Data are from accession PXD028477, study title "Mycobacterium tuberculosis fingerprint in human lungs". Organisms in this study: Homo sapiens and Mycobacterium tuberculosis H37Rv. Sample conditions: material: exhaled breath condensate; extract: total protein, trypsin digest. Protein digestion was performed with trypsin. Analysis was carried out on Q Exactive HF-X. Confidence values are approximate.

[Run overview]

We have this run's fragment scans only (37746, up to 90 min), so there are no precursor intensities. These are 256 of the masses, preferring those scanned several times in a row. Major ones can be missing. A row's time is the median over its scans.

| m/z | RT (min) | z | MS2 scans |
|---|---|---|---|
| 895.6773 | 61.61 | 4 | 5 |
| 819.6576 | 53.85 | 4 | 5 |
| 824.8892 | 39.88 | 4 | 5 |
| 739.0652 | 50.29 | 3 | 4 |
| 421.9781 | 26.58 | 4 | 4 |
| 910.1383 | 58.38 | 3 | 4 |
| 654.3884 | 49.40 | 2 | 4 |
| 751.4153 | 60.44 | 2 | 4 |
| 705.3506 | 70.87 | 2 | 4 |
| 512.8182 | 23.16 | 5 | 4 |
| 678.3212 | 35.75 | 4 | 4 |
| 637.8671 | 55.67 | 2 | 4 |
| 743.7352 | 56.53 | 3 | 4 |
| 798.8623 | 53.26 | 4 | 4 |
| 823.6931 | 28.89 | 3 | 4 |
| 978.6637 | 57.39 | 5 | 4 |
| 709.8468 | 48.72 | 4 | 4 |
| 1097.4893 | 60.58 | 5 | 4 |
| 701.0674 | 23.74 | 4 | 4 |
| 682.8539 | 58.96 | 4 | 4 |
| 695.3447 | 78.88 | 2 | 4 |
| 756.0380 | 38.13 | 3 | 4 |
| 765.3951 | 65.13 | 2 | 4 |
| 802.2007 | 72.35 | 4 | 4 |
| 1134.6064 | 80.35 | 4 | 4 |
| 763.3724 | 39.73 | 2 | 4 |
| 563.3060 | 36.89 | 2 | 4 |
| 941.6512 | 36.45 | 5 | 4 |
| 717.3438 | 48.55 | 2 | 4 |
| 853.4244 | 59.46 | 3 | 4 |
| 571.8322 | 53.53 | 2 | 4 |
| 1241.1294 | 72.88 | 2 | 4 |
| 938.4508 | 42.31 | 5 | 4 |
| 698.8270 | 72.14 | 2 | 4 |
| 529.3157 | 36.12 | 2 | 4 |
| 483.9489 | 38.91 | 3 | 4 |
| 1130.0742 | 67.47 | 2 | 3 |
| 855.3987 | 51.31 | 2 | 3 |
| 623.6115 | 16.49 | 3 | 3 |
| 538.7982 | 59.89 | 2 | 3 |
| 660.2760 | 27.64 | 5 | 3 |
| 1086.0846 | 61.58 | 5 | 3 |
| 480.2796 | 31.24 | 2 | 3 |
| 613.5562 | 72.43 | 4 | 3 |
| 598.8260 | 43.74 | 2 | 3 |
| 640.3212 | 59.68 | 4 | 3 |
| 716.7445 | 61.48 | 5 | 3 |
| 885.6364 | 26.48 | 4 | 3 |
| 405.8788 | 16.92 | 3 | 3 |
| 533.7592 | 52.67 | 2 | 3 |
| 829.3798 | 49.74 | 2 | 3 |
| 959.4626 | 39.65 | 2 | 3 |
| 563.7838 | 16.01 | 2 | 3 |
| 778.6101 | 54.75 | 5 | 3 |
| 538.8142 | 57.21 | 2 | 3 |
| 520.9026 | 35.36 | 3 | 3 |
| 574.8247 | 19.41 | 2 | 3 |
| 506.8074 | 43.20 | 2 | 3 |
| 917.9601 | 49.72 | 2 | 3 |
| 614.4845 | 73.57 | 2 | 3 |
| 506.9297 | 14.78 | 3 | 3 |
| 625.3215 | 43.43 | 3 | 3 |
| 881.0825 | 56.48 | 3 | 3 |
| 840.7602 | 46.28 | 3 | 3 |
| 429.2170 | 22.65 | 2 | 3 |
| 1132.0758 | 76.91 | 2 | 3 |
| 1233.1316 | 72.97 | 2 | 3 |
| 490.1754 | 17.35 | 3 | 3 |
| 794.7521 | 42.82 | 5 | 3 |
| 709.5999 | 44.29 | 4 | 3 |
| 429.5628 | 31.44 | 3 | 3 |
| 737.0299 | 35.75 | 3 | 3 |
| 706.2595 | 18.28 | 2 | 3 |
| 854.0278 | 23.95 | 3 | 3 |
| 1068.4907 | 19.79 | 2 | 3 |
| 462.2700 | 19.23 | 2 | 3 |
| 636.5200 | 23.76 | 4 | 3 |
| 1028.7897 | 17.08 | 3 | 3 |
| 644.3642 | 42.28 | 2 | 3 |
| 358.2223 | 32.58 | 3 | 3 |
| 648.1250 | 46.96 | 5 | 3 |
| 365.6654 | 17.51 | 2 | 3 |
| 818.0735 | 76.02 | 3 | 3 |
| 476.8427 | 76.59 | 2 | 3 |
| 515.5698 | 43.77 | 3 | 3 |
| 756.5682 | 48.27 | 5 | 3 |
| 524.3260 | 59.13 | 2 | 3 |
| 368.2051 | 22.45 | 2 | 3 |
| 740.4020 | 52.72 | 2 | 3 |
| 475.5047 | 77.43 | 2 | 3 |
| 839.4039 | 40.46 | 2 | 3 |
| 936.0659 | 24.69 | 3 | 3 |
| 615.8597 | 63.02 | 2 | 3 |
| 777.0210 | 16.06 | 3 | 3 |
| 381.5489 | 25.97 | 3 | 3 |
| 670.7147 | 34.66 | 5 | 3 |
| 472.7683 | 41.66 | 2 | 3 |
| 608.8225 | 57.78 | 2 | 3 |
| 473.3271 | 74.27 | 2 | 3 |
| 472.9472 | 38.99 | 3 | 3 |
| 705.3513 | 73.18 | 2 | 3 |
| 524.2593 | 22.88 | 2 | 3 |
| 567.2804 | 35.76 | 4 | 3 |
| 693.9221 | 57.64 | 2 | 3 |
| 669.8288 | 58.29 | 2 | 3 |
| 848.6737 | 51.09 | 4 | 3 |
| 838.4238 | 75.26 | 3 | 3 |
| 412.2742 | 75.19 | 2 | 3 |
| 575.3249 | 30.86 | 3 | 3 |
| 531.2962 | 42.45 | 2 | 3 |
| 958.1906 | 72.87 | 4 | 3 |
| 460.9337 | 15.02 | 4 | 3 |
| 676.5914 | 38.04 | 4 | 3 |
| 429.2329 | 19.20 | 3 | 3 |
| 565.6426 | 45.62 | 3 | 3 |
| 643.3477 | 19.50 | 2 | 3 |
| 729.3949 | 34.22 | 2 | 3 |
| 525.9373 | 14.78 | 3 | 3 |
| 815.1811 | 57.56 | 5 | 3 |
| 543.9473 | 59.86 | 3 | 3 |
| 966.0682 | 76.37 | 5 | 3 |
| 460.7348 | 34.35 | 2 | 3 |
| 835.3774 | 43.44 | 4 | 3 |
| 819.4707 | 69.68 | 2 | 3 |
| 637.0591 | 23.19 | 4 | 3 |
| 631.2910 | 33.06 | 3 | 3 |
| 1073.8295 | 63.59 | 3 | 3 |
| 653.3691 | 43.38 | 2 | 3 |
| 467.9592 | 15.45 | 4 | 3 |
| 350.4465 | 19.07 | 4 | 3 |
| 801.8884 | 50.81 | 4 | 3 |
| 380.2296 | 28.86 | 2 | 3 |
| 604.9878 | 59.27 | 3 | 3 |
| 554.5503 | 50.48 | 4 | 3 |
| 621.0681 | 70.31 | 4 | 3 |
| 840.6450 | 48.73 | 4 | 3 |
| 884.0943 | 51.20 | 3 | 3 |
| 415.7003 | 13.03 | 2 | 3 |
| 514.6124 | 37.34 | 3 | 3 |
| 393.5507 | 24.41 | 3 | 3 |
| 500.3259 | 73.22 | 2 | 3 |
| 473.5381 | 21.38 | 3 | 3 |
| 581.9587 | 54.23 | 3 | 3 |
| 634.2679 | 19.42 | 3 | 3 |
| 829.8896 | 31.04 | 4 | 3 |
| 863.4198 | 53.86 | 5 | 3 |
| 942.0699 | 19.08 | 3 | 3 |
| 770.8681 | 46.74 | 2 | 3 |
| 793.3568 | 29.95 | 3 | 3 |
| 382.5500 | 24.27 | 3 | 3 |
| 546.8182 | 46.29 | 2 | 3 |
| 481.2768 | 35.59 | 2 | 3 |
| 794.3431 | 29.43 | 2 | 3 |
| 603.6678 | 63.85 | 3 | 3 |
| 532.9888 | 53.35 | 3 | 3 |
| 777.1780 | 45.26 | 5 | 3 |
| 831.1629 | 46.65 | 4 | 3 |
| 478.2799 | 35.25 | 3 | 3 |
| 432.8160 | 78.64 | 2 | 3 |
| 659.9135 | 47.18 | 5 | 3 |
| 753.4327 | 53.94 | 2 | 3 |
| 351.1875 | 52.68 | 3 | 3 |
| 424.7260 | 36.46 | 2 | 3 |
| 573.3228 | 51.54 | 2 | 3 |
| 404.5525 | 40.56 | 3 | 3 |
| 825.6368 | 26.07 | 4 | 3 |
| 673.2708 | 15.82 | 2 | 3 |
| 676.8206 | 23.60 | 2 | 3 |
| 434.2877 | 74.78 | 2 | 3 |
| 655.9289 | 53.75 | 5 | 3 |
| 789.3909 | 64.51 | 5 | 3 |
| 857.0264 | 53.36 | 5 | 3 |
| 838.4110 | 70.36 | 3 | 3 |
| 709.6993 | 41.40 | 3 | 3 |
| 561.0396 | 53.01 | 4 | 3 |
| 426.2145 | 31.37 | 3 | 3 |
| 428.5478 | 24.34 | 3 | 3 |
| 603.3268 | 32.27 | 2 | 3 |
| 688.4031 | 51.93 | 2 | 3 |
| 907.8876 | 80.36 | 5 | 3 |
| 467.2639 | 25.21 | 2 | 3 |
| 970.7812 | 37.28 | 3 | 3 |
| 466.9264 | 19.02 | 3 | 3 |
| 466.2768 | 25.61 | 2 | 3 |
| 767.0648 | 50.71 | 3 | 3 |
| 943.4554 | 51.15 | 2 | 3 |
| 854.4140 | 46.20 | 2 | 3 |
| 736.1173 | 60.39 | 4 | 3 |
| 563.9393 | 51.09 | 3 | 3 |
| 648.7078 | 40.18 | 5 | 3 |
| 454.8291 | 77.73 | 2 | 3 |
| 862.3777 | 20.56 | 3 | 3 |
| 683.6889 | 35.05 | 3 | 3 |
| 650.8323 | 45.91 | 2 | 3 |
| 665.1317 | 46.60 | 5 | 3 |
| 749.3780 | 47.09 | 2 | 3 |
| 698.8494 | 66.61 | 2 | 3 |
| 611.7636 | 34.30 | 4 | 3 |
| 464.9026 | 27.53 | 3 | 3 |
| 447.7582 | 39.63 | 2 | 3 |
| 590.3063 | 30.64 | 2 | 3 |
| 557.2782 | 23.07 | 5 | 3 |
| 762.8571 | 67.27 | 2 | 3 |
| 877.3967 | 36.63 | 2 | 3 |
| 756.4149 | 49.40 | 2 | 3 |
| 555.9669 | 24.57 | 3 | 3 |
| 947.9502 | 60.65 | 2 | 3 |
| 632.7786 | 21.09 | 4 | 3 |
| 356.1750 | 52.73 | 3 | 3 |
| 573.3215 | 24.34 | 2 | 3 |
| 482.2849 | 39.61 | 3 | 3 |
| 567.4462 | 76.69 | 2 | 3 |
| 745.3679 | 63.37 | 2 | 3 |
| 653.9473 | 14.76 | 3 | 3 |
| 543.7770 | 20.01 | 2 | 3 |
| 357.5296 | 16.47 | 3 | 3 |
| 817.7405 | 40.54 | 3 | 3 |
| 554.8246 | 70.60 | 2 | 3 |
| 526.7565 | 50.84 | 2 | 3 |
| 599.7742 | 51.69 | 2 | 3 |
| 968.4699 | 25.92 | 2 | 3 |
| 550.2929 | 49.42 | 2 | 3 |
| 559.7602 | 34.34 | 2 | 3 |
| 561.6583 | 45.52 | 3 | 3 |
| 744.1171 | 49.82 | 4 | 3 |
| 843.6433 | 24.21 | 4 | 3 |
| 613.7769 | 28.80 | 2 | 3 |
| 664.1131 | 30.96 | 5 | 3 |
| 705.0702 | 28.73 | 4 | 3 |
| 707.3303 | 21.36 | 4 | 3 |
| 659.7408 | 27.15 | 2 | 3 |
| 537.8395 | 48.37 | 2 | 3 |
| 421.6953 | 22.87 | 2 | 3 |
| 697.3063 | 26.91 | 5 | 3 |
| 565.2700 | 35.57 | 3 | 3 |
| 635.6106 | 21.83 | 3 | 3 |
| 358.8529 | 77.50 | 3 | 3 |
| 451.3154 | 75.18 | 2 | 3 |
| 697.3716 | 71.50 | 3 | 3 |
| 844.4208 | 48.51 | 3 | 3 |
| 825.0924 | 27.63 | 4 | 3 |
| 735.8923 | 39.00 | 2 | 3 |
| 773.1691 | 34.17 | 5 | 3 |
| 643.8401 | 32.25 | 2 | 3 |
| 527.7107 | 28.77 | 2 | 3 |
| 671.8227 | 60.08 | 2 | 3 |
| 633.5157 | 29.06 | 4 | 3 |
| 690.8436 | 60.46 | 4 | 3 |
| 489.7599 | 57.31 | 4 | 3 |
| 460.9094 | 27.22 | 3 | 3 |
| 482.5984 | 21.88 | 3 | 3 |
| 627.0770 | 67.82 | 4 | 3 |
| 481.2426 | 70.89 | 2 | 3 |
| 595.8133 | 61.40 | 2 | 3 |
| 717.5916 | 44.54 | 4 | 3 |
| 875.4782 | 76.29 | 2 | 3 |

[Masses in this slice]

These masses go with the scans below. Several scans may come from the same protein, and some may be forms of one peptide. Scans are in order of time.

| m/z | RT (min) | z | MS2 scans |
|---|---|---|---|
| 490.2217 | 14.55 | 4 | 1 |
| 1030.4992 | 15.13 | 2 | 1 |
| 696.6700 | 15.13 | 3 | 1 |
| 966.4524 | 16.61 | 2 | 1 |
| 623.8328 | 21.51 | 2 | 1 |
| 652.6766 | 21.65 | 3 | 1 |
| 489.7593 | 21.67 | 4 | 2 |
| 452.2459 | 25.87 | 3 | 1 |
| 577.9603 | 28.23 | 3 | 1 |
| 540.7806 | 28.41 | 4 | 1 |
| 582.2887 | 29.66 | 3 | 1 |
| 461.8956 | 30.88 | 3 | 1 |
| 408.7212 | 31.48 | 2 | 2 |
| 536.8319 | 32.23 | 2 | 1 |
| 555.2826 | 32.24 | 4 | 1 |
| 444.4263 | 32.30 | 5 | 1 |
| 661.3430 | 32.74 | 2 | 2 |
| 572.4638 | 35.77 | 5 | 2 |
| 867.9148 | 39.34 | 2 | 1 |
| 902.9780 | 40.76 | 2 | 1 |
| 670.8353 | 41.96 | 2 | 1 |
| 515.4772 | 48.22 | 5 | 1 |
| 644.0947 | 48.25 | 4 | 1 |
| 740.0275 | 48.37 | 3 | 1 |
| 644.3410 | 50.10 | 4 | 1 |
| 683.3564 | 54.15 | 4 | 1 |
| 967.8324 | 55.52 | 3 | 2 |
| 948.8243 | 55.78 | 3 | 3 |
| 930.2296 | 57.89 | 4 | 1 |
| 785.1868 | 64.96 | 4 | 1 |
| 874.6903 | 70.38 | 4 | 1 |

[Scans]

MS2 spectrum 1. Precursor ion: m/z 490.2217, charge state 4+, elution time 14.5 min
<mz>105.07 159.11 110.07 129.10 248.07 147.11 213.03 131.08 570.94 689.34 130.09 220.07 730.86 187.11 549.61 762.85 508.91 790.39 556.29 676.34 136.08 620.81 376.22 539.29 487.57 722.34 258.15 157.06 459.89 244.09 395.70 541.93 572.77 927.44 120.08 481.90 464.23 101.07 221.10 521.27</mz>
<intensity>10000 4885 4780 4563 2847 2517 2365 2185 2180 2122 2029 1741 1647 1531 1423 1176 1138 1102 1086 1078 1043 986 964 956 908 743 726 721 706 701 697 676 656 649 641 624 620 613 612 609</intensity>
Identified fragments:
- 147.11: y1
- 376.22: y3
- 539.29: y4
- 676.34: y5
- 790.39: y6
- 395.70: y6++
- 927.44: y7
- 464.23: y7++
- 556.29: y9++
- 620.81: y10++
- 689.34: y11++
- 459.89: y11+++
- 762.85: y12++
- 508.91: y12+++
- 541.93: y13+++
- 570.94: y14+++
- 248.07: b2
- 129.10: y1-H2O
- 130.09: y1-NH3
- 258.15: y2-NH3
- 521.27: y4-H2O
- 730.86: y12-CH4SO++
- 220.07: a2
- 159.11: internal SV-CO
- 187.11: internal SV
- 101.07: Q immonium
- 110.07: H immonium
- 136.08: Y immonium
Assignment: SC(cam)SVM(ox)HEALHNHYTQK, very strong
Protein: Immunoglobulin gamma-1 heavy chain (P0DOX5) (or a close relative)

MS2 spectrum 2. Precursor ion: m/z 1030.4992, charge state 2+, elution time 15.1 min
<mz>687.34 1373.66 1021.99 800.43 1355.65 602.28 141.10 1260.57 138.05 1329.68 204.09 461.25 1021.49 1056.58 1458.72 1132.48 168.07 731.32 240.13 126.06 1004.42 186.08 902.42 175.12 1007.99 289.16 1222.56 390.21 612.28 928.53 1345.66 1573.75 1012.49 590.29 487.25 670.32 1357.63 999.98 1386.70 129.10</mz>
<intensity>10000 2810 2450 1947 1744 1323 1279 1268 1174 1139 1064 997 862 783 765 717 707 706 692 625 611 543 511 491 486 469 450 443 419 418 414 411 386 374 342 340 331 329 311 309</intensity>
Identified fragments:
- 175.12: y1
- 289.16: y2
- 390.21: y3
- 461.25: y4
- 590.29: y5
- 687.34: y6
- 800.43: y7
- 928.53: y8
- 1056.58: y9
- 1329.68: y12
- 1458.72: y13
- 1573.75: y14
- 902.42: y16++
- 487.25: b4
- 602.28: b5
- 731.32: b6
- 1004.42: b9
- 1132.48: b10
- 1260.57: b11
- 1373.66: b12
- 670.32: y6-NH3
- 240.13: b2-NH3
- 1355.65: b12-H2O
- 1345.66: a12
- 1021.49: p-H2O++
- 1021.99: p-NH3++
Assignment: K(cam)ATEDEGSEQKIPEATNR, weak; or (cam)-KATEDEGSEQKIPEATNR, very weak
The fragments leave the site open.
Protein: Antithrombin-III (SERPINC1, P01008), if the peptide is right

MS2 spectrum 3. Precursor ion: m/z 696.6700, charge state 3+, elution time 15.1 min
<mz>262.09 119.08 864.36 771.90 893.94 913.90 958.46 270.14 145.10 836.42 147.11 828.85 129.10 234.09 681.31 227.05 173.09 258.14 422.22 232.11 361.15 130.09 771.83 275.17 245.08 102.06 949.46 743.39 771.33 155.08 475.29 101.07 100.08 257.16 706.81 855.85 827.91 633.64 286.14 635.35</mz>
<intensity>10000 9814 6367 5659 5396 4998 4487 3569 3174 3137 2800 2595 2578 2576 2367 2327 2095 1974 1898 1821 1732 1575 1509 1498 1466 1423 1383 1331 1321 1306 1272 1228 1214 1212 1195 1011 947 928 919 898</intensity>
Identified fragments:
- 422.22: y7++
- 635.35: y10++
- 743.39: y12++
- 771.90: y13++
- 836.42: y14++
- 893.94: y15++
- 958.46: y16++
- 173.09: b2
- 827.91: y14-NH3++
- 949.46: y16-H2O++
- 155.08: b2-H2O
- 145.10: a2
- 101.07: Q immonium
- 102.06: E immonium
Assignment: ATEDEGSEQK(cam)IPEATNRR, very weak
Protein: Antithrombin-III (SERPINC1, P01008), if the peptide is right

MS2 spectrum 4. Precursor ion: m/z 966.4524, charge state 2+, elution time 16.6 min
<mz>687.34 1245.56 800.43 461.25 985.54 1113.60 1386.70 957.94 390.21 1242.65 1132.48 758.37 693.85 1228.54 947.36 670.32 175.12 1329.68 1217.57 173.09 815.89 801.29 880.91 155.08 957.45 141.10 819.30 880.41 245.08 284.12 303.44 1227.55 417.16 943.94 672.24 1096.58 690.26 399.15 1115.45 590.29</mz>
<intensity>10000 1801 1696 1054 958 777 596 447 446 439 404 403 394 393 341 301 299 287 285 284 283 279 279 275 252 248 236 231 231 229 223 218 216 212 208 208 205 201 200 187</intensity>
Identified fragments:
- 175.12: y1
- 390.21: y3
- 461.25: y4
- 590.29: y5
- 687.34: y6
- 800.43: y7
- 985.54: y8
- 1113.60: y9
- 1242.65: y10
- 1329.68: y11
- 1386.70: y12
- 693.85: y12++
- 758.37: y13++
- 815.89: y14++
- 880.41: y15++
- 173.09: b2
- 417.16: b4
- 690.26: b7
- 819.30: b8
- 947.36: b9
- 1132.48: b10
- 1245.56: b11
- 670.32: y6-NH3
- 1096.58: y9-NH3
- 155.08: b2-H2O
- 284.12: b3-H2O
- 399.15: b4-H2O
- 672.24: b7-H2O
- 801.29: b8-H2O
- 1115.45: b10-NH3
- 1227.55: b11-H2O
- 1228.54: b11-NH3
- 1217.57: a11
- 957.45: p-H2O++
- 957.94: p-NH3++
- 245.08: internal ED
- 880.91: y15++ isotope
Assignment: ATEDEGSEQK(cam)IPEATNR, strong
Protein: Antithrombin-III (SERPINC1, P01008)

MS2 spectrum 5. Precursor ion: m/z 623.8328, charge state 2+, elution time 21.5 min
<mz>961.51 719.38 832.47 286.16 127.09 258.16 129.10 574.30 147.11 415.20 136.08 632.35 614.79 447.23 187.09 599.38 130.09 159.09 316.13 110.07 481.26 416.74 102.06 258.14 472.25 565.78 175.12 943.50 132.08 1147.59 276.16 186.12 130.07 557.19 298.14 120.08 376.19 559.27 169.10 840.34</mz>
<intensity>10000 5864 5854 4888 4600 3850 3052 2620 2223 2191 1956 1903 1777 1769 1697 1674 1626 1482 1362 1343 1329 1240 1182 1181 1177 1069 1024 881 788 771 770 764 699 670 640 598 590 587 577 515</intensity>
Identified fragments:
- 175.12: y1
- 376.19: y3
- 447.23: y4
- 632.35: y5
- 719.38: y6
- 832.47: y7
- 416.74: y7++
- 961.51: y8
- 481.26: y8++
- 1147.59: y9
- 574.30: y9++
- 286.16: b2
- 415.20: b3
- 943.50: y8-H2O
- 472.25: y8-H2O++
- 565.78: y9-NH3++
- 258.16: a2
- 316.13: internal WE
- 102.06: E immonium
- 159.09: W immonium
Assignment: VWELSK(cam)ANSR, strong
Protein: Antithrombin-III (SERPINC1, P01008)

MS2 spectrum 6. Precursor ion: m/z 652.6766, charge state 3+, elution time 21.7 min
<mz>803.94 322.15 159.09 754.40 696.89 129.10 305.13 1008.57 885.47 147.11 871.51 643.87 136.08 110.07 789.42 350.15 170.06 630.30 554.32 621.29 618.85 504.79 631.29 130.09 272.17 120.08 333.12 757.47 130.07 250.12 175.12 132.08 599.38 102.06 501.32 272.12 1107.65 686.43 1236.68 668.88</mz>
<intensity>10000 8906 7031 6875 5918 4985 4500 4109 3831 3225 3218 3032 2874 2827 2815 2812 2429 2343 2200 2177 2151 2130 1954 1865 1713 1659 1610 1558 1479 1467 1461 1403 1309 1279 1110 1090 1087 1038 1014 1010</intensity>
Identified fragments:
- 175.12: y1
- 272.17: y2
- 501.32: y4
- 686.43: y5
- 757.47: y6
- 871.51: y7
- 1008.57: y8
- 504.79: y8++
- 1107.65: y9
- 554.32: y9++
- 1236.68: y10
- 618.85: y10++
- 696.89: y12++
- 754.40: y13++
- 803.94: y14++
- 885.47: y15++
- 350.15: b2
- 322.15: a2
- 272.12: internal VDG
- 102.06: E immonium
- 110.07: H immonium
- 136.08: Y immonium
- 159.09: W immonium
Assignment: WYVDGVEVHNAK(cam)TKPR, strong
Protein: Immunoglobulin gamma-1 heavy chain (P0DOX5) (or a close relative)

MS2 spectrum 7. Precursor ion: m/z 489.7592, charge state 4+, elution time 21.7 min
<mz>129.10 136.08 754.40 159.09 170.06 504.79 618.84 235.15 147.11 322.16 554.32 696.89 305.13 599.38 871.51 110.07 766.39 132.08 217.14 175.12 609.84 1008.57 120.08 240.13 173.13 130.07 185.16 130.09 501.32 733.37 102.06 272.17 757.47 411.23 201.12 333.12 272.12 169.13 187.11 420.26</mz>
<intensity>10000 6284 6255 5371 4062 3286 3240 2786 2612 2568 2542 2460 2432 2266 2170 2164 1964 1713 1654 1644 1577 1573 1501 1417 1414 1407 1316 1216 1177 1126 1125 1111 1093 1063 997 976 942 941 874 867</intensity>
The same neutral mass as scan 6, at another charge and at about the same time. Recurring here: scan 6's y6, y7, y8, y8++, y9++, y10++, y12++ and y13++.
Identified fragments:
- 175.12: y1
- 272.17: y2
- 501.32: y4
- 757.47: y6
- 871.51: y7
- 1008.57: y8
- 504.79: y8++
- 554.32: y9++
- 618.84: y10++
- 696.89: y12++
- 754.40: y13++
- 609.84: y10-H2O++
- 322.16: a2
- 272.12: internal VDG
- 102.06: E immonium
- 110.07: H immonium
- 136.08: Y immonium
- 159.09: W immonium
Assignment: WYVDGVEVHNAK(cam)TKPR, moderate
Protein: Immunoglobulin gamma-1 heavy chain (P0DOX5) (or a close relative), if the peptide is right

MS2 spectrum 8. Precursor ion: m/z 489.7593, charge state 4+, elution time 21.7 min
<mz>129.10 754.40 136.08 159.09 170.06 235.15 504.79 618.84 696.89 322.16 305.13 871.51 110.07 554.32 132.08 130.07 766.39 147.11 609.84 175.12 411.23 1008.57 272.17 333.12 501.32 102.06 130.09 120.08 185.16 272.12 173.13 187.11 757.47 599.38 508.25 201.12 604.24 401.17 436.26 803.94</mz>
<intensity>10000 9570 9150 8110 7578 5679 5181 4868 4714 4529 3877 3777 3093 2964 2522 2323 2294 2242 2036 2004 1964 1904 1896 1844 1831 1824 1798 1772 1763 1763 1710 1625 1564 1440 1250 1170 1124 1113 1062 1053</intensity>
Same neutral mass as scan 6, in a different charge state and at about the same time. Shared peaks include scan 6's y7, y8, y8++, y9++, y10++, y12++, y13++ and y14++.
Identified fragments:
- 175.12: y1
- 272.17: y2
- 501.32: y4
- 757.47: y6
- 871.51: y7
- 436.26: y7++
- 1008.57: y8
- 504.79: y8++
- 554.32: y9++
- 618.84: y10++
- 696.89: y12++
- 754.40: y13++
- 803.94: y14++
- 609.84: y10-H2O++
- 322.16: a2
- 272.12: internal VDG
- 401.17: internal DGVE
- 102.06: E immonium
- 110.07: H immonium
- 136.08: Y immonium
- 159.09: W immonium
Assignment: WYVDGVEVHNAK(cam)TKPR, moderate
Protein: Immunoglobulin gamma-1 heavy chain (P0DOX5) (or a close relative), if the peptide is right

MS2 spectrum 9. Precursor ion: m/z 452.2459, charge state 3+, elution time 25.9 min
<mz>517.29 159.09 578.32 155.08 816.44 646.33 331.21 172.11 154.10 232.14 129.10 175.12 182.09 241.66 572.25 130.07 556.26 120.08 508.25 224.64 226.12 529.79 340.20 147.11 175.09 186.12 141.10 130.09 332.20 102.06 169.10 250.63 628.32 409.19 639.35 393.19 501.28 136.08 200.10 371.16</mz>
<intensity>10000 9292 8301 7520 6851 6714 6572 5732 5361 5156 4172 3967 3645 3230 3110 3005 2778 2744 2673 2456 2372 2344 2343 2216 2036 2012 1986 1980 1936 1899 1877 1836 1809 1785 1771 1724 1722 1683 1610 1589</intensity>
Identified fragments:
- 175.12: y1
- 232.14: y2
- 331.21: y3
- 517.29: y4
- 646.33: y5
- 816.44: y7
- 501.28: y8++
- 529.79: y9++
- 578.32: y10++
- 200.10: b2
- 250.63: y4-NH3++
- 628.32: y5-H2O
- 182.09: b2-H2O
- 172.11: a2
- 141.10: internal AP-CO
- 155.08: internal PG
- 169.10: internal AP
- 226.12: internal APG
- 340.20: internal PGK(cam)
- 639.35: internal PGK(cam)GLE
- 102.06: E immonium
- 159.09: W immonium
Assignment: QAPGK(cam)GLEWVGR, moderate
Protein: Immunoglobulin heavy variable 3-72 (IGHV3-72, A0A0B4J1Y9) (or a close relative), if the peptide is right

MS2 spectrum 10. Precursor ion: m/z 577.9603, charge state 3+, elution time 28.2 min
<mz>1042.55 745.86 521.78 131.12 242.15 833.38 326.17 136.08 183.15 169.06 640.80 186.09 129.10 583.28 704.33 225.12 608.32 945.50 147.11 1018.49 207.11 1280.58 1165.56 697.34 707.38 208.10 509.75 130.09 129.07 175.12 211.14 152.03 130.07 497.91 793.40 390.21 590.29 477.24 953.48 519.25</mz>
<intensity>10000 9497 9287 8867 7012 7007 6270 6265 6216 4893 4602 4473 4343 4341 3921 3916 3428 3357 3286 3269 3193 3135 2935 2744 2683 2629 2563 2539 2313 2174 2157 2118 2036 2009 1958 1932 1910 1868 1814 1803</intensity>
Identified fragments:
- 175.12: y1
- 390.21: y3
- 519.25: y4
- 590.29: y5
- 704.33: y6
- 833.38: y7
- 1018.49: y8
- 509.75: y8++
- 1165.56: y9
- 583.28: y9++
- 1280.58: y10
- 640.80: y10++
- 697.34: y11++
- 745.86: y12++
- 242.15: b2
- 225.12: b2-NH3
- 326.17: internal PLD
Assignment: LQPLDFK(cam)ENAEQSR, strong
Protein: Antithrombin-III (SERPINC1, P01008)

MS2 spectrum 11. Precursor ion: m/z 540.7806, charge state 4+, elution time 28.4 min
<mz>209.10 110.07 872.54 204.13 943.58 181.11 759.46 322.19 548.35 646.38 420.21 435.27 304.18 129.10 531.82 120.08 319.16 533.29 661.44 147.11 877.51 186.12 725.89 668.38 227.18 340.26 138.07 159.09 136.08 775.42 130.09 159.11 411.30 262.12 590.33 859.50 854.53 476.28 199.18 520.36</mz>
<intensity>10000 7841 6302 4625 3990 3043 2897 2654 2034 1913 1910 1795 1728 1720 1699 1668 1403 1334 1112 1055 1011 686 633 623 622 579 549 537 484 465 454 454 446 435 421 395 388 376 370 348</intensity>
Identified fragments:
- 476.28: y8++
- 590.33: y10++
- 668.38: y12++
- 725.89: y13++
- 775.42: y14++
- 262.12: b2
- 110.07: H immonium
- 120.08: F immonium
- 136.08: Y immonium
- 159.09: W immonium
Assignment: FNWYVDGVEVHNAKTKPR, strong
Protein: Immunoglobulin gamma-1 heavy chain (P0DOX5) (or a close relative)
Likely interfering peptide: HAIILLTDGK, charge 2, m/z 540.83; its peaks: y1 147.11, y2 204.13, b2 209.10, y3 319.16, b3 322.19, y4 420.21, b4 435.27, y5 533.29, b5 548.35, y6 646.38, b6 661.44, y7 759.46, y8 872.54, b8 877.51, y9 943.58

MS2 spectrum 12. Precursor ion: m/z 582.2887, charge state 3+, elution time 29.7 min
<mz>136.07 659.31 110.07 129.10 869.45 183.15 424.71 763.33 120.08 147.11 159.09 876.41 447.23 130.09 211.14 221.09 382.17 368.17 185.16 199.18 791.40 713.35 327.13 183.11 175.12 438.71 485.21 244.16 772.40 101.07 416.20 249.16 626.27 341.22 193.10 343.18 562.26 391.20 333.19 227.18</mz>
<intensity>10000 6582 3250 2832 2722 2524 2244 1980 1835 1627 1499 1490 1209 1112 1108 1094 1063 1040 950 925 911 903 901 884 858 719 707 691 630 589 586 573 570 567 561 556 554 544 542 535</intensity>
Identified fragments:
- 147.11: y1
- 333.19: y2
- 447.23: y3
- 562.26: y4
- 659.31: y5
- 772.40: y6
- 869.45: y7
- 791.40: y14++
- 221.09: b2
- 626.27: b6
- 763.33: b7
- 382.17: b7++
- 876.41: b8
- 438.71: b8++
- 129.10: y1-H2O
- 130.09: y1-NH3
- 193.10: a2
- 183.15: internal LP-CO
- 211.14: internal LP
- 327.13: internal PDN
- 110.07: H immonium
- 136.07: Y immonium
- 159.09: W immonium
Assignment: YGGPNHHLPLPDNWK, very strong
Protein: Carboxypeptidase N catalytic chain (CPN1, P15169)

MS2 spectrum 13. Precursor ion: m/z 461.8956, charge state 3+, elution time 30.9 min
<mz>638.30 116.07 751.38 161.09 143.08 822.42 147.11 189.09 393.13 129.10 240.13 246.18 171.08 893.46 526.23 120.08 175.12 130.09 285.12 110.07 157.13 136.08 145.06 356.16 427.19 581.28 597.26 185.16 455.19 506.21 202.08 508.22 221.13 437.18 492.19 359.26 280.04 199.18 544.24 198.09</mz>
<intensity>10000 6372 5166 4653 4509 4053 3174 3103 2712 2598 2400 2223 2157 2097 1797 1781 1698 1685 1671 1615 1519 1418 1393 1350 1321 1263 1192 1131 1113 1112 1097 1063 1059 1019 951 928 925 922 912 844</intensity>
Identified fragments:
- 147.11: y1
- 246.18: y2
- 359.26: y3
- 581.28: y4
- 638.30: y5
- 751.38: y6
- 822.42: y7
- 893.46: y8
- 189.09: b2
- 129.10: y1-H2O
- 130.09: y1-NH3
- 171.08: b2-H2O
- 544.24: b7-H2O
- 161.09: a2
- 143.08: internal AA
- 145.06: internal SG
- 202.08: internal SGG
- 280.04: internal GC(cys)
- 393.13: internal LGC(cys)
- 492.19: internal GC(cys)LV
- 506.21: internal LGC(cys)L
Assignment: STSGGTAALGC(cys)LVK, strong
Protein: Immunoglobulin gamma-1 heavy chain (P0DOX5) (or a close relative)

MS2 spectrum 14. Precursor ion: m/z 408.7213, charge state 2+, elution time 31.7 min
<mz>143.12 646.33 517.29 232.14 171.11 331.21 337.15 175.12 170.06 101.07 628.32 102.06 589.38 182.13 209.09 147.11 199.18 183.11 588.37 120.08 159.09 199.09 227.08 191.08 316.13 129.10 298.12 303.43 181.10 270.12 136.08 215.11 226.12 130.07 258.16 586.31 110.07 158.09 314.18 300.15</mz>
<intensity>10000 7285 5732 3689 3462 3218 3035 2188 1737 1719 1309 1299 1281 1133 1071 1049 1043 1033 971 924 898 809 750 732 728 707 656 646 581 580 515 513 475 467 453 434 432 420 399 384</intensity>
Identified fragments:
- 175.12: y1
- 232.14: y2
- 331.21: y3
- 517.29: y4
- 646.33: y5
- 171.11: b2
- 300.15: b3
- 158.09: y1-NH3
- 215.11: y2-NH3
- 314.18: y3-NH3
- 628.32: y5-H2O
- 143.12: a2
- 298.12: internal EW-H2O
- 316.13: internal EW
- 102.06: E immonium
- 159.09: W immonium
Assignment: GLEWVGR, strong
Protein: Immunoglobulin heavy variable 3-72 (IGHV3-72, A0A0B4J1Y9) (or a close relative)

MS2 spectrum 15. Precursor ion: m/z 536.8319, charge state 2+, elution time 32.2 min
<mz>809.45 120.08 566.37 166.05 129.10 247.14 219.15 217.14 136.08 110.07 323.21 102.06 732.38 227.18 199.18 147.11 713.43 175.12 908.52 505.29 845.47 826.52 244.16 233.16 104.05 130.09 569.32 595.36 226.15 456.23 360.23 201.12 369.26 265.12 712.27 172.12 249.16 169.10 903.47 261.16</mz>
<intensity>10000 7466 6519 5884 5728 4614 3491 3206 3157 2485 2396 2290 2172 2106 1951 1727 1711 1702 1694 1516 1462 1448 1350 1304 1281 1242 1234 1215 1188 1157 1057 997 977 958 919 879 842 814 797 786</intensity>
Identified fragments:
- 147.11: y1
- 244.16: y2
- 566.37: y5
- 713.43: y6
- 826.52: y7
- 247.14: b2
- 360.23: b3
- 129.10: y1-H2O
- 130.09: y1-NH3
- 226.15: y2-H2O
- 219.15: a2
- 323.21: internal PPK
- 120.08: F immonium
Assignment: VFLFPPKPK, weak; or VFIFPPKPK, weak
The I/L forms fit the peaks equally well.
Protein: Immunoglobulin gamma-1 heavy chain (P0DOX5) (or a close relative)

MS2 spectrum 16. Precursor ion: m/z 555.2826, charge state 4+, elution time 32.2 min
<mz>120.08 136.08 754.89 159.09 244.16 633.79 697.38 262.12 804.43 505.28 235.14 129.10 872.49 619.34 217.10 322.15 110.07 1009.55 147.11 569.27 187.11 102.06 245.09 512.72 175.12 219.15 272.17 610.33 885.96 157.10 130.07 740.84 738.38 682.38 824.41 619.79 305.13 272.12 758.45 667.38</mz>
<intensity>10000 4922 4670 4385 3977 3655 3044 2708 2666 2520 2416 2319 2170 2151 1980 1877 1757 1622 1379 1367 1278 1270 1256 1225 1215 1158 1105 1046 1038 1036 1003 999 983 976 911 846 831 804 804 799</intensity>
Identified fragments:
- 175.12: y1
- 272.17: y2
- 758.45: y6
- 872.49: y7
- 1009.55: y8
- 505.28: y8++
- 619.34: y10++
- 697.38: y12++
- 754.89: y13++
- 804.43: y14++
- 885.96: y15++
- 262.12: b2
- 610.33: y10-H2O++
- 245.09: b2-NH3
- 129.10: internal GV-CO
- 157.10: internal GV
- 272.12: internal VDG
- 102.06: E immonium
- 110.07: H immonium
- 120.08: F immonium
- 136.08: Y immonium
- 159.09: W immonium
Assignment: FNWYVDGVEVHNAKTK(cm)PR, very weak; or FNWYVDGVEVHNAK(cm)TKPR, very weak
The fragments leave the site open.
Protein: Immunoglobulin gamma-1 heavy chain (P0DOX5) (or a close relative), if the peptide is right

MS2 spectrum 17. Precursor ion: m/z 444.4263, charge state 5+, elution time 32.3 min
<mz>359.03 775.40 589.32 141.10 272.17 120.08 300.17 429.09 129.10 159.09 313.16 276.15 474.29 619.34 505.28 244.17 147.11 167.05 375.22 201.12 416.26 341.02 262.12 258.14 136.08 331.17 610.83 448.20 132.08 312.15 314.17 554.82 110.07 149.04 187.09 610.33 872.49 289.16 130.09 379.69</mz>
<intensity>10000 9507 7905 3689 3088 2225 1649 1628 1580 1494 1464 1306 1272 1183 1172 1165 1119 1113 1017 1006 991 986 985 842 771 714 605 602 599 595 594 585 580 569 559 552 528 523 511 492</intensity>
Identified fragments:
- 272.17: y2
- 872.49: y7
- 505.28: y8++
- 554.82: y9++
- 619.34: y10++
- 262.12: b2
- 448.20: b3
- 610.33: y10-H2O++
- 110.07: H immonium
- 120.08: F immonium
- 136.08: Y immonium
- 159.09: W immonium
- 610.83: y10-H2O++ isotope
Assignment: FNWYVDGVEVHNAKTK(cm)PR, very weak; or FNWYVDGVEVHNAK(cm)TKPR, very weak
The fragments leave the site open.
Protein: Immunoglobulin gamma-1 heavy chain (P0DOX5) (or a close relative), if the peptide is right

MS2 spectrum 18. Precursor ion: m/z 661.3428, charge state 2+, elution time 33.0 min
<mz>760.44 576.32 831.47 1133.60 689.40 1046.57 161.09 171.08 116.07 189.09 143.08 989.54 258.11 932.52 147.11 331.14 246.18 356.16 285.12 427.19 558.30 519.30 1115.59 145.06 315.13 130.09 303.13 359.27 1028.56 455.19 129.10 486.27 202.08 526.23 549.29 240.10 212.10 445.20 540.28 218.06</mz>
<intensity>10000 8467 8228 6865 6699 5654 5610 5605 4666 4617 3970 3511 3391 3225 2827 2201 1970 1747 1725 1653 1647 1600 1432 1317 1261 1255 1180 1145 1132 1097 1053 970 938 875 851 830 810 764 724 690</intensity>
Compared with scan 13, the neutral mass is about 61.99 Da lighter. Shared peaks include that scan's b2, y1, y2 and y3. Moved by the same mass: that scan's y4 to 519.30, y5 to 576.32, y6 to 689.40, y7 to 760.44, y8 to 831.47.
Identified fragments:
- 147.11: y1
- 246.18: y2
- 359.27: y3
- 519.30: y4
- 576.32: y5
- 689.40: y6
- 760.44: y7
- 831.47: y8
- 932.52: y9
- 989.54: y10
- 1046.57: y11
- 1133.60: y12
- 189.09: b2
- 129.10: y1-H2O
- 130.09: y1-NH3
- 486.27: y10-H2O++
- 1028.56: y11-H2O
- 1115.59: y12-H2O
- 558.30: y12-H2O++
- 171.08: b2-H2O
- 258.11: b3-H2O
- 315.13: b4-H2O
- 161.09: a2
- 143.08: internal AA
- 145.06: internal SG
- 202.08: internal SGG
- 218.06: internal GC(cam)
- 303.13: internal TSGG
- 331.14: internal LGC(cam)
Assignment: STSGGTAALGC(cam)LVK, very strong
Protein: Immunoglobulin gamma-1 heavy chain (P0DOX5) (or a close relative)

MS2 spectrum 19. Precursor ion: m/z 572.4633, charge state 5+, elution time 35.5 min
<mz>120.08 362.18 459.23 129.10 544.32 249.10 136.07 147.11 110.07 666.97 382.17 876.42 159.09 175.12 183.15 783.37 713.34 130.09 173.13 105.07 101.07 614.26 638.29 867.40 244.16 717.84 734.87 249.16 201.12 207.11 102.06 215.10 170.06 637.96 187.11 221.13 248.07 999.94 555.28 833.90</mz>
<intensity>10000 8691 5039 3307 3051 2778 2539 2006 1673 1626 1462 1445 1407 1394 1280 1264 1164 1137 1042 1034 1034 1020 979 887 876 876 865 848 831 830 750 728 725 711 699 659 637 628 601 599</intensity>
Identified fragments:
- 147.11: y1
- 717.84: y11++
- 783.37: y12++
- 876.42: y14++
- 637.96: y15+++
- 999.94: y16++
- 666.97: y16+++
- 614.26: b5
- 713.34: b6
- 129.10: y1-H2O
- 130.09: y1-NH3
- 867.40: y14-H2O++
- 187.11: internal SV
- 248.07: internal SC(cam)
- 101.07: Q immonium
- 102.06: E immonium
- 110.07: H immonium
- 120.08: F immonium
- 136.07: Y immonium
- 159.09: W immonium
- 638.29: y15+++ isotope
Assignment: WQQGNVFSC(cam)SVMHEALH(cam)NHYTQK, very weak; or WQQGNVFSC(cam)SVMHEALHNH(cam)YTQK, very weak; or WQQGNVFSC(cam)SVMH(cam)EALHNHYTQK, very weak
The fragments leave the site open.
Protein: Immunoglobulin gamma-1 heavy chain (P0DOX5) (or a close relative), if the peptide is right

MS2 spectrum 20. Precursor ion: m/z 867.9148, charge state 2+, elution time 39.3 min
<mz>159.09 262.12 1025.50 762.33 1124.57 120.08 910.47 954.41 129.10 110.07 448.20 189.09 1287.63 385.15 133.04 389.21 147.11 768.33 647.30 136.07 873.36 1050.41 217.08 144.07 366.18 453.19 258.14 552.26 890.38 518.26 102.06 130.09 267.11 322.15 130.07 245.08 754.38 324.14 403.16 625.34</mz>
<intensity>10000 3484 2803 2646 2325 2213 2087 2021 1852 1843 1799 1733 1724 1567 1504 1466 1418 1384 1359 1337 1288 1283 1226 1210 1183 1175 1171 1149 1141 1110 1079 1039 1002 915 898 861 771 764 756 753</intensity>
Identified fragments:
- 147.11: y1
- 625.34: y5
- 754.38: y6
- 910.47: y8
- 1025.50: y9
- 1124.57: y10
- 1287.63: y11
- 262.12: b2
- 448.20: b3
- 129.10: y1-H2O
- 130.09: y1-NH3
- 102.06: E immonium
- 110.07: H immonium
- 120.08: F immonium
- 136.07: Y immonium
- 159.09: W immonium
Assignment: FNWYVDGVEVH(cam)NAK, very weak
Protein: Immunoglobulin gamma-1 heavy chain (P0DOX5) (or a close relative), if the peptide is right

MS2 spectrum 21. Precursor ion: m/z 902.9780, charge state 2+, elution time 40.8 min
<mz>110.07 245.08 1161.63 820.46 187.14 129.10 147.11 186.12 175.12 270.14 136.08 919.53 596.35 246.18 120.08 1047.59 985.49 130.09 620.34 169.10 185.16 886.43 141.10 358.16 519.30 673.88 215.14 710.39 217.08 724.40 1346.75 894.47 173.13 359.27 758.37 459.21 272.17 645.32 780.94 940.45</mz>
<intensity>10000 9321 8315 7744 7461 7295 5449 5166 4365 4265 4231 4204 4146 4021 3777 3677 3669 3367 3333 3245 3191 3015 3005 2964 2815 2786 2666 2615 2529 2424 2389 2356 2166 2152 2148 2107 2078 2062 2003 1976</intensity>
Identified fragments:
- 147.11: y1
- 246.18: y2
- 359.27: y3
- 519.30: y4
- 620.34: y5
- 820.46: y7
- 919.53: y8
- 1047.59: y9
- 1161.63: y10
- 1346.75: y11
- 673.88: y11++
- 724.40: y12++
- 780.94: y13++
- 245.08: b2
- 358.16: b3
- 459.21: b4
- 758.37: b6
- 886.43: b7
- 985.49: b8
- 129.10: y1-H2O
- 130.09: y1-NH3
- 217.08: a2
- 894.47: p-NH3++
- 187.14: internal LT-CO
- 215.14: internal LT
Assignment: DELTK(cam)NQVSLTC(cam)LVK, strong
Protein: Immunoglobulin gamma-1 heavy chain (P0DOX5) (or a close relative)

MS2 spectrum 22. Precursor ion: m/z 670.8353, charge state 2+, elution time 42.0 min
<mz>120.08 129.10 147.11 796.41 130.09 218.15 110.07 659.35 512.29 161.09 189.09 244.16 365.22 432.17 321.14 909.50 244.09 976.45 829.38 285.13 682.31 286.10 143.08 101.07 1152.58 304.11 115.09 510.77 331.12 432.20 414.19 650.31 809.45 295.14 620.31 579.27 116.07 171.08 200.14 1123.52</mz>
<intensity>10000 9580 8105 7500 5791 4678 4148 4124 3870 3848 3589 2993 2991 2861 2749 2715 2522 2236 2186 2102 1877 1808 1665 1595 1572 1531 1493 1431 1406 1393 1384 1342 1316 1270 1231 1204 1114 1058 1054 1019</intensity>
Identified fragments:
- 147.11: y1
- 218.15: y2
- 365.22: y3
- 512.29: y4
- 659.35: y5
- 796.41: y6
- 909.50: y7
- 1152.58: y9
- 620.31: y10++
- 189.09: b2
- 304.11: b3
- 432.17: b4
- 682.31: b6
- 829.38: b7
- 976.45: b8
- 1123.52: b9
- 129.10: y1-H2O
- 130.09: y1-NH3
- 200.14: y2-H2O
- 510.77: y8-NH3++
- 171.08: b2-H2O
- 286.10: b3-H2O
- 161.09: a2
- 244.09: internal DQ
- 285.13: internal HF
- 295.14: internal FF
- 331.12: internal SDQ
- 432.20: internal HFF
- 579.27: internal HFFF
- 101.07: Q immonium
- 110.07: H immonium
- 120.08: F immonium
Assignment: TSDQIHFFFAK, very strong
Protein: Antithrombin-III (SERPINC1, P01008)

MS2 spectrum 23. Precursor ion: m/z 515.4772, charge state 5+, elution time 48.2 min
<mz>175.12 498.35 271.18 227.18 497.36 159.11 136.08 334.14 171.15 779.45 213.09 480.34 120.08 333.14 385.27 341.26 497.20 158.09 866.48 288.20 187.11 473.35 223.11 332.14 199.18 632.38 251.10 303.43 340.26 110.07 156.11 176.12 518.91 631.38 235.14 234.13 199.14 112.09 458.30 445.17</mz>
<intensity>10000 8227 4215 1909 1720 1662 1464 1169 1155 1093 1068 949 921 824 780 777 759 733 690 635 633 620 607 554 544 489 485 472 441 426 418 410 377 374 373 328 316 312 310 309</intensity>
Identified fragments: nothing assigned
Assignment: unassigned

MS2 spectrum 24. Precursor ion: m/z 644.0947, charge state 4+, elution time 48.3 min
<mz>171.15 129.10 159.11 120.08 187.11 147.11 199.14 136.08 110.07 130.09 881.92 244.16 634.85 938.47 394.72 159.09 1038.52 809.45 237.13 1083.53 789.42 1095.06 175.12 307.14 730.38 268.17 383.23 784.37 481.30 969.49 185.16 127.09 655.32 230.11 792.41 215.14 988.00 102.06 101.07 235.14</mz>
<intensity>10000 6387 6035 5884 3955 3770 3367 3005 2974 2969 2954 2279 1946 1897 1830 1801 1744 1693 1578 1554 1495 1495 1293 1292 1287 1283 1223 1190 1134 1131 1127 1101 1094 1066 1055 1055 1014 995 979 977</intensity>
Identified fragments:
- 147.11: y1
- 307.14: y2
- 655.32: y4
- 784.37: y5
- 969.49: y7
- 1083.53: y8
- 881.92: y13++
- 938.47: y14++
- 988.00: y15++
- 1038.52: y16++
- 1095.06: y17++
- 730.38: y17+++
- 792.41: y19+++
- 199.14: b2
- 129.10: y1-H2O
- 130.09: y1-NH3
- 268.17: b3-H2O
- 171.15: a2
- 159.11: internal VS-CO
- 187.11: internal VS
- 215.14: internal LT
- 101.07: Q immonium
- 102.06: E immonium
- 110.07: H immonium
- 136.08: Y immonium
- 159.09: W immonium
Assignment: VVSVLTVLHQDWLNGKEYK(cam)C(cam)K, moderate
Protein: Immunoglobulin gamma-1 heavy chain (P0DOX5) (or a close relative), if the peptide is right

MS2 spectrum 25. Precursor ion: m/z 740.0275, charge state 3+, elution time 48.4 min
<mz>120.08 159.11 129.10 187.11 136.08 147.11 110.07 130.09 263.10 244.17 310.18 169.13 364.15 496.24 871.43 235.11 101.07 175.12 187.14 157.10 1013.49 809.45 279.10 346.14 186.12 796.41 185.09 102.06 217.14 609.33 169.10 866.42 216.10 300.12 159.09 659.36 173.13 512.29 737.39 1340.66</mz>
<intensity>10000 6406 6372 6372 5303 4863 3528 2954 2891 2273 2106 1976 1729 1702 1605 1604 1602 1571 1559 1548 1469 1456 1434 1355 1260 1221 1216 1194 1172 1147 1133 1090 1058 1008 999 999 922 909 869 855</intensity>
Identified fragments:
- 147.11: y1
- 512.29: y4
- 659.36: y5
- 796.41: y6
- 1340.66: y11
- 871.43: y14++
- 263.10: b2
- 364.15: b3
- 129.10: y1-H2O
- 130.09: y1-NH3
- 346.14: b3-H2O
- 235.11: a2
- 101.07: Q immonium
- 102.06: E immonium
- 110.07: H immonium
- 120.08: F immonium
Assignment: FDTISEK(cam)TSDQIHFFFAK, very weak
Protein: Antithrombin-III (SERPINC1, P01008), if the peptide is right

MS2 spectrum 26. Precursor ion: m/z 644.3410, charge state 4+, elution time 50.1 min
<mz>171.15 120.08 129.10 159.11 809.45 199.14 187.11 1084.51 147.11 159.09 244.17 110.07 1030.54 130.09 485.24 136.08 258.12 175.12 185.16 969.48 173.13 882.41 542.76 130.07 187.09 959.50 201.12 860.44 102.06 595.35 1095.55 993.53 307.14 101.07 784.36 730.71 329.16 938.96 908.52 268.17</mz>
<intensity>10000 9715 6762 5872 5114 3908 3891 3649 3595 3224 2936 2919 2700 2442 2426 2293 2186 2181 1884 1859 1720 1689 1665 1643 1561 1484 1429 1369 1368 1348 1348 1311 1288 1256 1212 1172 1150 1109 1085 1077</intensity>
Identified fragments:
- 147.11: y1
- 307.14: y2
- 1084.51: y8
- 542.76: y8++
- 882.41: y13++
- 938.96: y14++
- 1095.55: y17++
- 730.71: y17+++
- 199.14: b2
- 129.10: y1-H2O
- 130.09: y1-NH3
- 268.17: b3-H2O
- 171.15: a2
- 101.07: Q immonium
- 102.06: E immonium
- 110.07: H immonium
- 136.08: Y immonium
- 159.09: W immonium
Assignment: VVSVLTVLHQDWLNGKEYK(cm)C(cam)K, very weak; or VVSVLTVLHQDWLNGK(cm)EYKC(cam)K, very weak
The fragments leave the site open.
Protein: Immunoglobulin gamma-1 heavy chain (P0DOX5) (or a close relative), if the peptide is right

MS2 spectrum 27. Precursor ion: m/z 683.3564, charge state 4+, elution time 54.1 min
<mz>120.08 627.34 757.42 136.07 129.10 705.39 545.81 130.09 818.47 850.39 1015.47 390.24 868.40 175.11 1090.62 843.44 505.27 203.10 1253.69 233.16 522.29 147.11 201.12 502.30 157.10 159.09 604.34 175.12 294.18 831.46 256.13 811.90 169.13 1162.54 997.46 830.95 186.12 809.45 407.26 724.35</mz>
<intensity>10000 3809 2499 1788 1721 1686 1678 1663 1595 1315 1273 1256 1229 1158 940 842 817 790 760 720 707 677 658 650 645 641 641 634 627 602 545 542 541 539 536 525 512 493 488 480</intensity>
Identified fragments:
- 175.12: y1
- 390.24: y3
- 505.27: y4
- 604.34: y5
- 705.39: y6
- 818.47: y7
- 502.30: y8++
- 1090.62: y9
- 545.81: y9++
- 1253.69: y10
- 627.34: y10++
- 757.42: y12++
- 830.95: y13++
- 843.44: y22+++
- 203.10: b2
- 175.11: a2
- 201.12: internal TV
- 294.18: internal PPV
- 407.26: internal PPVL
- 522.29: internal PPVLD
- 120.08: F immonium
- 136.07: Y immonium
- 831.46: y13++ isotope
Assignment: TTPPVLDSDGSFFLYSK(cam)LTVDKSR, strong
Protein: Immunoglobulin gamma-1 heavy chain (P0DOX5) (or a close relative)

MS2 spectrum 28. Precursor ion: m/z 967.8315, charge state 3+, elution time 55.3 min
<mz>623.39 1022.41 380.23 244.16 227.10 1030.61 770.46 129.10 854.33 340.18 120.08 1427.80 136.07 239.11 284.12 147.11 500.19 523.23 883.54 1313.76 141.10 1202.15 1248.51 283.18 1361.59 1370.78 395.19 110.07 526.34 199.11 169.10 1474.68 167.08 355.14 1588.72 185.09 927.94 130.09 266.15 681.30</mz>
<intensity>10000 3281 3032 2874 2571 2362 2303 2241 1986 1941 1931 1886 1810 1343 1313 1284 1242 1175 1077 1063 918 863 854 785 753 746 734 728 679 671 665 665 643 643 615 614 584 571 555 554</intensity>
Identified fragments:
- 147.11: y1
- 244.16: y2
- 526.34: y4
- 623.39: y5
- 770.46: y6
- 883.54: y7
- 1030.61: y8
- 1313.76: y11
- 1370.78: y12
- 1427.80: y13
- 239.11: b2
- 500.19: b4
- 854.33: b7
- 1022.41: b9
- 1248.51: b11
- 1361.59: b12
- 681.30: b12++
- 1474.68: b13
- 1588.72: b15
- 129.10: y1-H2O
- 130.09: y1-NH3
- 141.10: internal PA-CO
- 167.08: internal PS-H2O
- 169.10: internal PA
- 185.09: internal PS
- 199.11: internal PE-CO
- 227.10: internal PE
- 266.15: internal PAP
- 283.18: internal PK(cam)
- 340.18: internal PEL
- 355.14: internal C(cam)PP
- 380.23: internal PPK(cam)
- 395.19: internal PAPE
- 523.23: internal PPC(cam)PA
- 110.07: H immonium
- 120.08: F immonium
Assignment: THTC(cam)PPC(cam)PAPELLGGPSVFLFPPK(cam)PK, moderate
Protein: Immunoglobulin gamma-1 heavy chain (P0DOX5) (or a close relative), if the peptide is right

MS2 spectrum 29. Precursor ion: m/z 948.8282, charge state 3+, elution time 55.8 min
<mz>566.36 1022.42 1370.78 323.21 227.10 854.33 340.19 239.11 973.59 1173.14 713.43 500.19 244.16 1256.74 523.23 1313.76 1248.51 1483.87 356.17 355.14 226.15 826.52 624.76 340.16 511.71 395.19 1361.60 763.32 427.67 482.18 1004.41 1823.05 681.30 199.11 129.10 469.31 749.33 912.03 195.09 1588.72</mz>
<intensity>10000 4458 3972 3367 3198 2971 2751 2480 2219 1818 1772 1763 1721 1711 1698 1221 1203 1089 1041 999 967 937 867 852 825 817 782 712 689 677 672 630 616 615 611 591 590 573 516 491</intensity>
Identified fragments:
- 244.16: y2
- 469.31: y4
- 566.36: y5
- 713.43: y6
- 826.52: y7
- 973.59: y8
- 1256.74: y11
- 1313.76: y12
- 1370.78: y13
- 1483.87: y14
- 1823.05: y17
- 912.03: y17++
- 1173.14: y22++
- 239.11: b2
- 340.16: b3
- 500.19: b4
- 854.33: b7
- 427.67: b7++
- 1022.42: b9
- 511.71: b9++
- 1248.51: b11
- 624.76: b11++
- 1361.60: b12
- 681.30: b12++
- 1588.72: b15
- 129.10: y1-H2O
- 226.15: y2-H2O
- 482.18: b4-H2O
- 1004.41: b9-H2O
- 199.11: internal PE-CO
- 227.10: internal PE
- 323.21: internal PPK
- 340.19: internal PEL
- 355.14: internal C(cam)PP
- 395.19: internal PAPE
- 523.23: internal PPC(cam)PA
Assignment: THTC(cam)PPC(cam)PAPELLGGPSVFLFPPKPK, very strong
Protein: Immunoglobulin gamma-1 heavy chain (P0DOX5) (or a close relative)

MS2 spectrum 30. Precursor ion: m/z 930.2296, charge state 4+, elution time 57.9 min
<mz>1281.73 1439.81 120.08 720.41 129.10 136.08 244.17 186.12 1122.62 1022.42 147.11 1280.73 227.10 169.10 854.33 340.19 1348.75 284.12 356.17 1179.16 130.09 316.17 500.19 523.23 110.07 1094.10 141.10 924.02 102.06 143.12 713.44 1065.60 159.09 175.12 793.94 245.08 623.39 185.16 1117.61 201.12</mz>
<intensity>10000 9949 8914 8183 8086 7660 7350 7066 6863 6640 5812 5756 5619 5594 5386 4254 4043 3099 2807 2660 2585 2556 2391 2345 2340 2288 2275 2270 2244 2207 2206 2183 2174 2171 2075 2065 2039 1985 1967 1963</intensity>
Identified fragments: nothing assigned
Assignment: no reliable match

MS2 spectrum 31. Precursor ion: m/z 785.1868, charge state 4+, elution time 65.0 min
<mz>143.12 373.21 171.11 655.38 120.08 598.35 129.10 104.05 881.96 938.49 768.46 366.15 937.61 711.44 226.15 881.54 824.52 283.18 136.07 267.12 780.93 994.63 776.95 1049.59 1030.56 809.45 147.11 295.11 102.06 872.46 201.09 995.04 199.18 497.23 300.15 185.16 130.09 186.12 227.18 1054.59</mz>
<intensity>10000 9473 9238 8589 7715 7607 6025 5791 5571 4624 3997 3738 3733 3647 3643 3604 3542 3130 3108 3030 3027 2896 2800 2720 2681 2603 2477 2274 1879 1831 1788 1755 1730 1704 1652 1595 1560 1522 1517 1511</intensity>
Identified fragments:
- 147.11: y1
- 373.21: y3
- 598.35: y5
- 711.44: y6
- 824.52: y7
- 937.61: y8
- 1049.59: y18++
- 171.11: b2
- 300.15: b3
- 129.10: y1-H2O
- 130.09: y1-NH3
- 143.12: a2
- 780.93: p-NH3++++
- 199.18: internal LI-CO
- 201.09: internal AE
- 226.15: internal PK
- 227.18: internal LI
- 102.06: E immonium
- 104.05: M immonium
- 120.08: F immonium
Assignment: VAEGTQVLELPFK(cam)GDDITMVLILPKPEK, very weak; or VAEGTQVLELPFKGDDITMVLILPK(cam)PEK, very weak
The fragments leave the site open.
Protein: Antithrombin-III (SERPINC1, P01008), if the peptide is right

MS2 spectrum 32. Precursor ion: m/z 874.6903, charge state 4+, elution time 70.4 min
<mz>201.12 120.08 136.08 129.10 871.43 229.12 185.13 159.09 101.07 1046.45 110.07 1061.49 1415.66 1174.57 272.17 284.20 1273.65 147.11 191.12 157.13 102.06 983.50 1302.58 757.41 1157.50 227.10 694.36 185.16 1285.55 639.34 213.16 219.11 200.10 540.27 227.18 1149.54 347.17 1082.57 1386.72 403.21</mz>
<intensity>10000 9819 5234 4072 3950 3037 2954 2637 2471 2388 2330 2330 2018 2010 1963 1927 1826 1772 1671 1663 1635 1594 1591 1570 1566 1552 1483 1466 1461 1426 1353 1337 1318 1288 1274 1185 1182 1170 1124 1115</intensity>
Identified fragments:
- 272.17: y2
- 403.21: y3
- 540.27: y4
- 639.34: y5
- 229.12: b2
- 757.41: b6
- 983.50: b8
- 1082.57: b9
- 201.12: a2
- 101.07: Q immonium
- 102.06: E immonium
- 110.07: H immonium
- 159.09: W immonium
Assignment: VEK(cam)ELTPEVLQEWLDELEEMM(ox)LVVHMPR, very weak; or VEK(cam)ELTPEVLQEWLDELEEM(ox)MLVVHMPR, very weak
The fragments leave the site open.
Protein: Antithrombin-III (SERPINC1, P01008), if the peptide is right

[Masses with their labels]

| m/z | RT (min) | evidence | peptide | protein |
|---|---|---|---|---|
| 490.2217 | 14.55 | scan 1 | SC(cam)SVM(ox)HEALHNHYTQK | Immunoglobulin gamma-1 heavy chain (P0DOX5) (or a close relative) |
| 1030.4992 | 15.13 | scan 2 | K(cam)ATEDEGSEQKIPEATNR (uncertain) | SERPINC1, if the peptide is right |
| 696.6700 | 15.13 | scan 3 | ATEDEGSEQK(cam)IPEATNRR (only a guess) | SERPINC1, if the peptide is right |
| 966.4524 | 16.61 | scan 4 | ATEDEGSEQK(cam)IPEATNR | SERPINC1 |
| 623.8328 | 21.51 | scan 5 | VWELSK(cam)ANSR | SERPINC1 |
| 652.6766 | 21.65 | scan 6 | WYVDGVEVHNAK(cam)TKPR | Immunoglobulin gamma-1 heavy chain (P0DOX5) (or a close relative) |
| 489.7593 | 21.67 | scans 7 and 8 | WYVDGVEVHNAK(cam)TKPR (uncertain) | Immunoglobulin gamma-1 heavy chain (P0DOX5) (or a close relative), if the peptide is right |
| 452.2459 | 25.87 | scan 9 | QAPGK(cam)GLEWVGR (uncertain) | IGHV3-72 (or a close relative), if the peptide is right |
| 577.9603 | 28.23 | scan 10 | LQPLDFK(cam)ENAEQSR | SERPINC1 |
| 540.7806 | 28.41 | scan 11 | FNWYVDGVEVHNAKTKPR | Immunoglobulin gamma-1 heavy chain (P0DOX5) (or a close relative) |
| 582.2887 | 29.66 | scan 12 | YGGPNHHLPLPDNWK | CPN1 |
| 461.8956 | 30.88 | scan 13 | STSGGTAALGC(cys)LVK | Immunoglobulin gamma-1 heavy chain (P0DOX5) (or a close relative) |
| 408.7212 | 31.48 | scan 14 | GLEWVGR | IGHV3-72 (or a close relative) |
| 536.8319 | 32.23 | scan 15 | VFLFPPKPK (I or L uncertain) | Immunoglobulin gamma-1 heavy chain (P0DOX5) (or a close relative) |
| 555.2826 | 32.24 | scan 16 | FNWYVDGVEVHNAKTK(cm)PR (only a guess) | Immunoglobulin gamma-1 heavy chain (P0DOX5) (or a close relative), if the peptide is right |
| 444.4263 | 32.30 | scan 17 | FNWYVDGVEVHNAKTK(cm)PR (only a guess) | Immunoglobulin gamma-1 heavy chain (P0DOX5) (or a close relative), if the peptide is right |
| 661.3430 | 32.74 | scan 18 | STSGGTAALGC(cam)LVK | Immunoglobulin gamma-1 heavy chain (P0DOX5) (or a close relative) |
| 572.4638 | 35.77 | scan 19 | WQQGNVFSC(cam)SVMHEALH(cam)NHYTQK (only a guess) | Immunoglobulin gamma-1 heavy chain (P0DOX5) (or a close relative), if the peptide is right |
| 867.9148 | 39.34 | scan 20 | FNWYVDGVEVH(cam)NAK (only a guess) | Immunoglobulin gamma-1 heavy chain (P0DOX5) (or a close relative), if the peptide is right |
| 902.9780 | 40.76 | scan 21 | DELTK(cam)NQVSLTC(cam)LVK | Immunoglobulin gamma-1 heavy chain (P0DOX5) (or a close relative) |
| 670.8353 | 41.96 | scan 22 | TSDQIHFFFAK | SERPINC1 |
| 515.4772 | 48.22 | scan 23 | unassigned | - |
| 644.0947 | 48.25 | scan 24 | VVSVLTVLHQDWLNGKEYK(cam)C(cam)K (uncertain) | Immunoglobulin gamma-1 heavy chain (P0DOX5) (or a close relative), if the peptide is right |
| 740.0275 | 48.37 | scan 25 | FDTISEK(cam)TSDQIHFFFAK (only a guess) | SERPINC1, if the peptide is right |
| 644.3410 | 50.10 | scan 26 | VVSVLTVLHQDWLNGKEYK(cm)C(cam)K (only a guess) | Immunoglobulin gamma-1 heavy chain (P0DOX5) (or a close relative), if the peptide is right |
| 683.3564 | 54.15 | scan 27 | TTPPVLDSDGSFFLYSK(cam)LTVDKSR | Immunoglobulin gamma-1 heavy chain (P0DOX5) (or a close relative) |
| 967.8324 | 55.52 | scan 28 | THTC(cam)PPC(cam)PAPELLGGPSVFLFPPK(cam)PK (uncertain) | Immunoglobulin gamma-1 heavy chain (P0DOX5) (or a close relative), if the peptide is right |
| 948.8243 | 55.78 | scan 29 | THTC(cam)PPC(cam)PAPELLGGPSVFLFPPKPK | Immunoglobulin gamma-1 heavy chain (P0DOX5) (or a close relative) |
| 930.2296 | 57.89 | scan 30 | unassigned | - |
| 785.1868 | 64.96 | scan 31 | VAEGTQVLELPFK(cam)GDDITMVLILPKPEK (only a guess) | SERPINC1, if the peptide is right |
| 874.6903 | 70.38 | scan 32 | VEK(cam)ELTPEVLQEWLDELEEMM(ox)LVVHMPR (only a guess) | SERPINC1, if the peptide is right |

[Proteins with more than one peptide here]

- Scans 1, 6, 11, 13, 15, 18, 21, 27 and 29: 8 peptides of Immunoglobulin gamma-1 heavy chain (P0DOX5). These scans cover residues 136-149, 225-250, 277-294, 358-372, 395-418 and 426-441 of its 449 residues. Each could also come from a close relative. Scans 7, 8, 16, 17, 19, 20, 24, 26 and 28 may belong here too.
- Scans 4, 5, 10 and 22: 4 peptides of Antithrombin-III (SERPINC1, P01008). These scans cover residues 62-78, 80-89, 147-157 and 202-215 of its 464 residues. Scans 2, 3, 25, 31 and 32 may belong here too.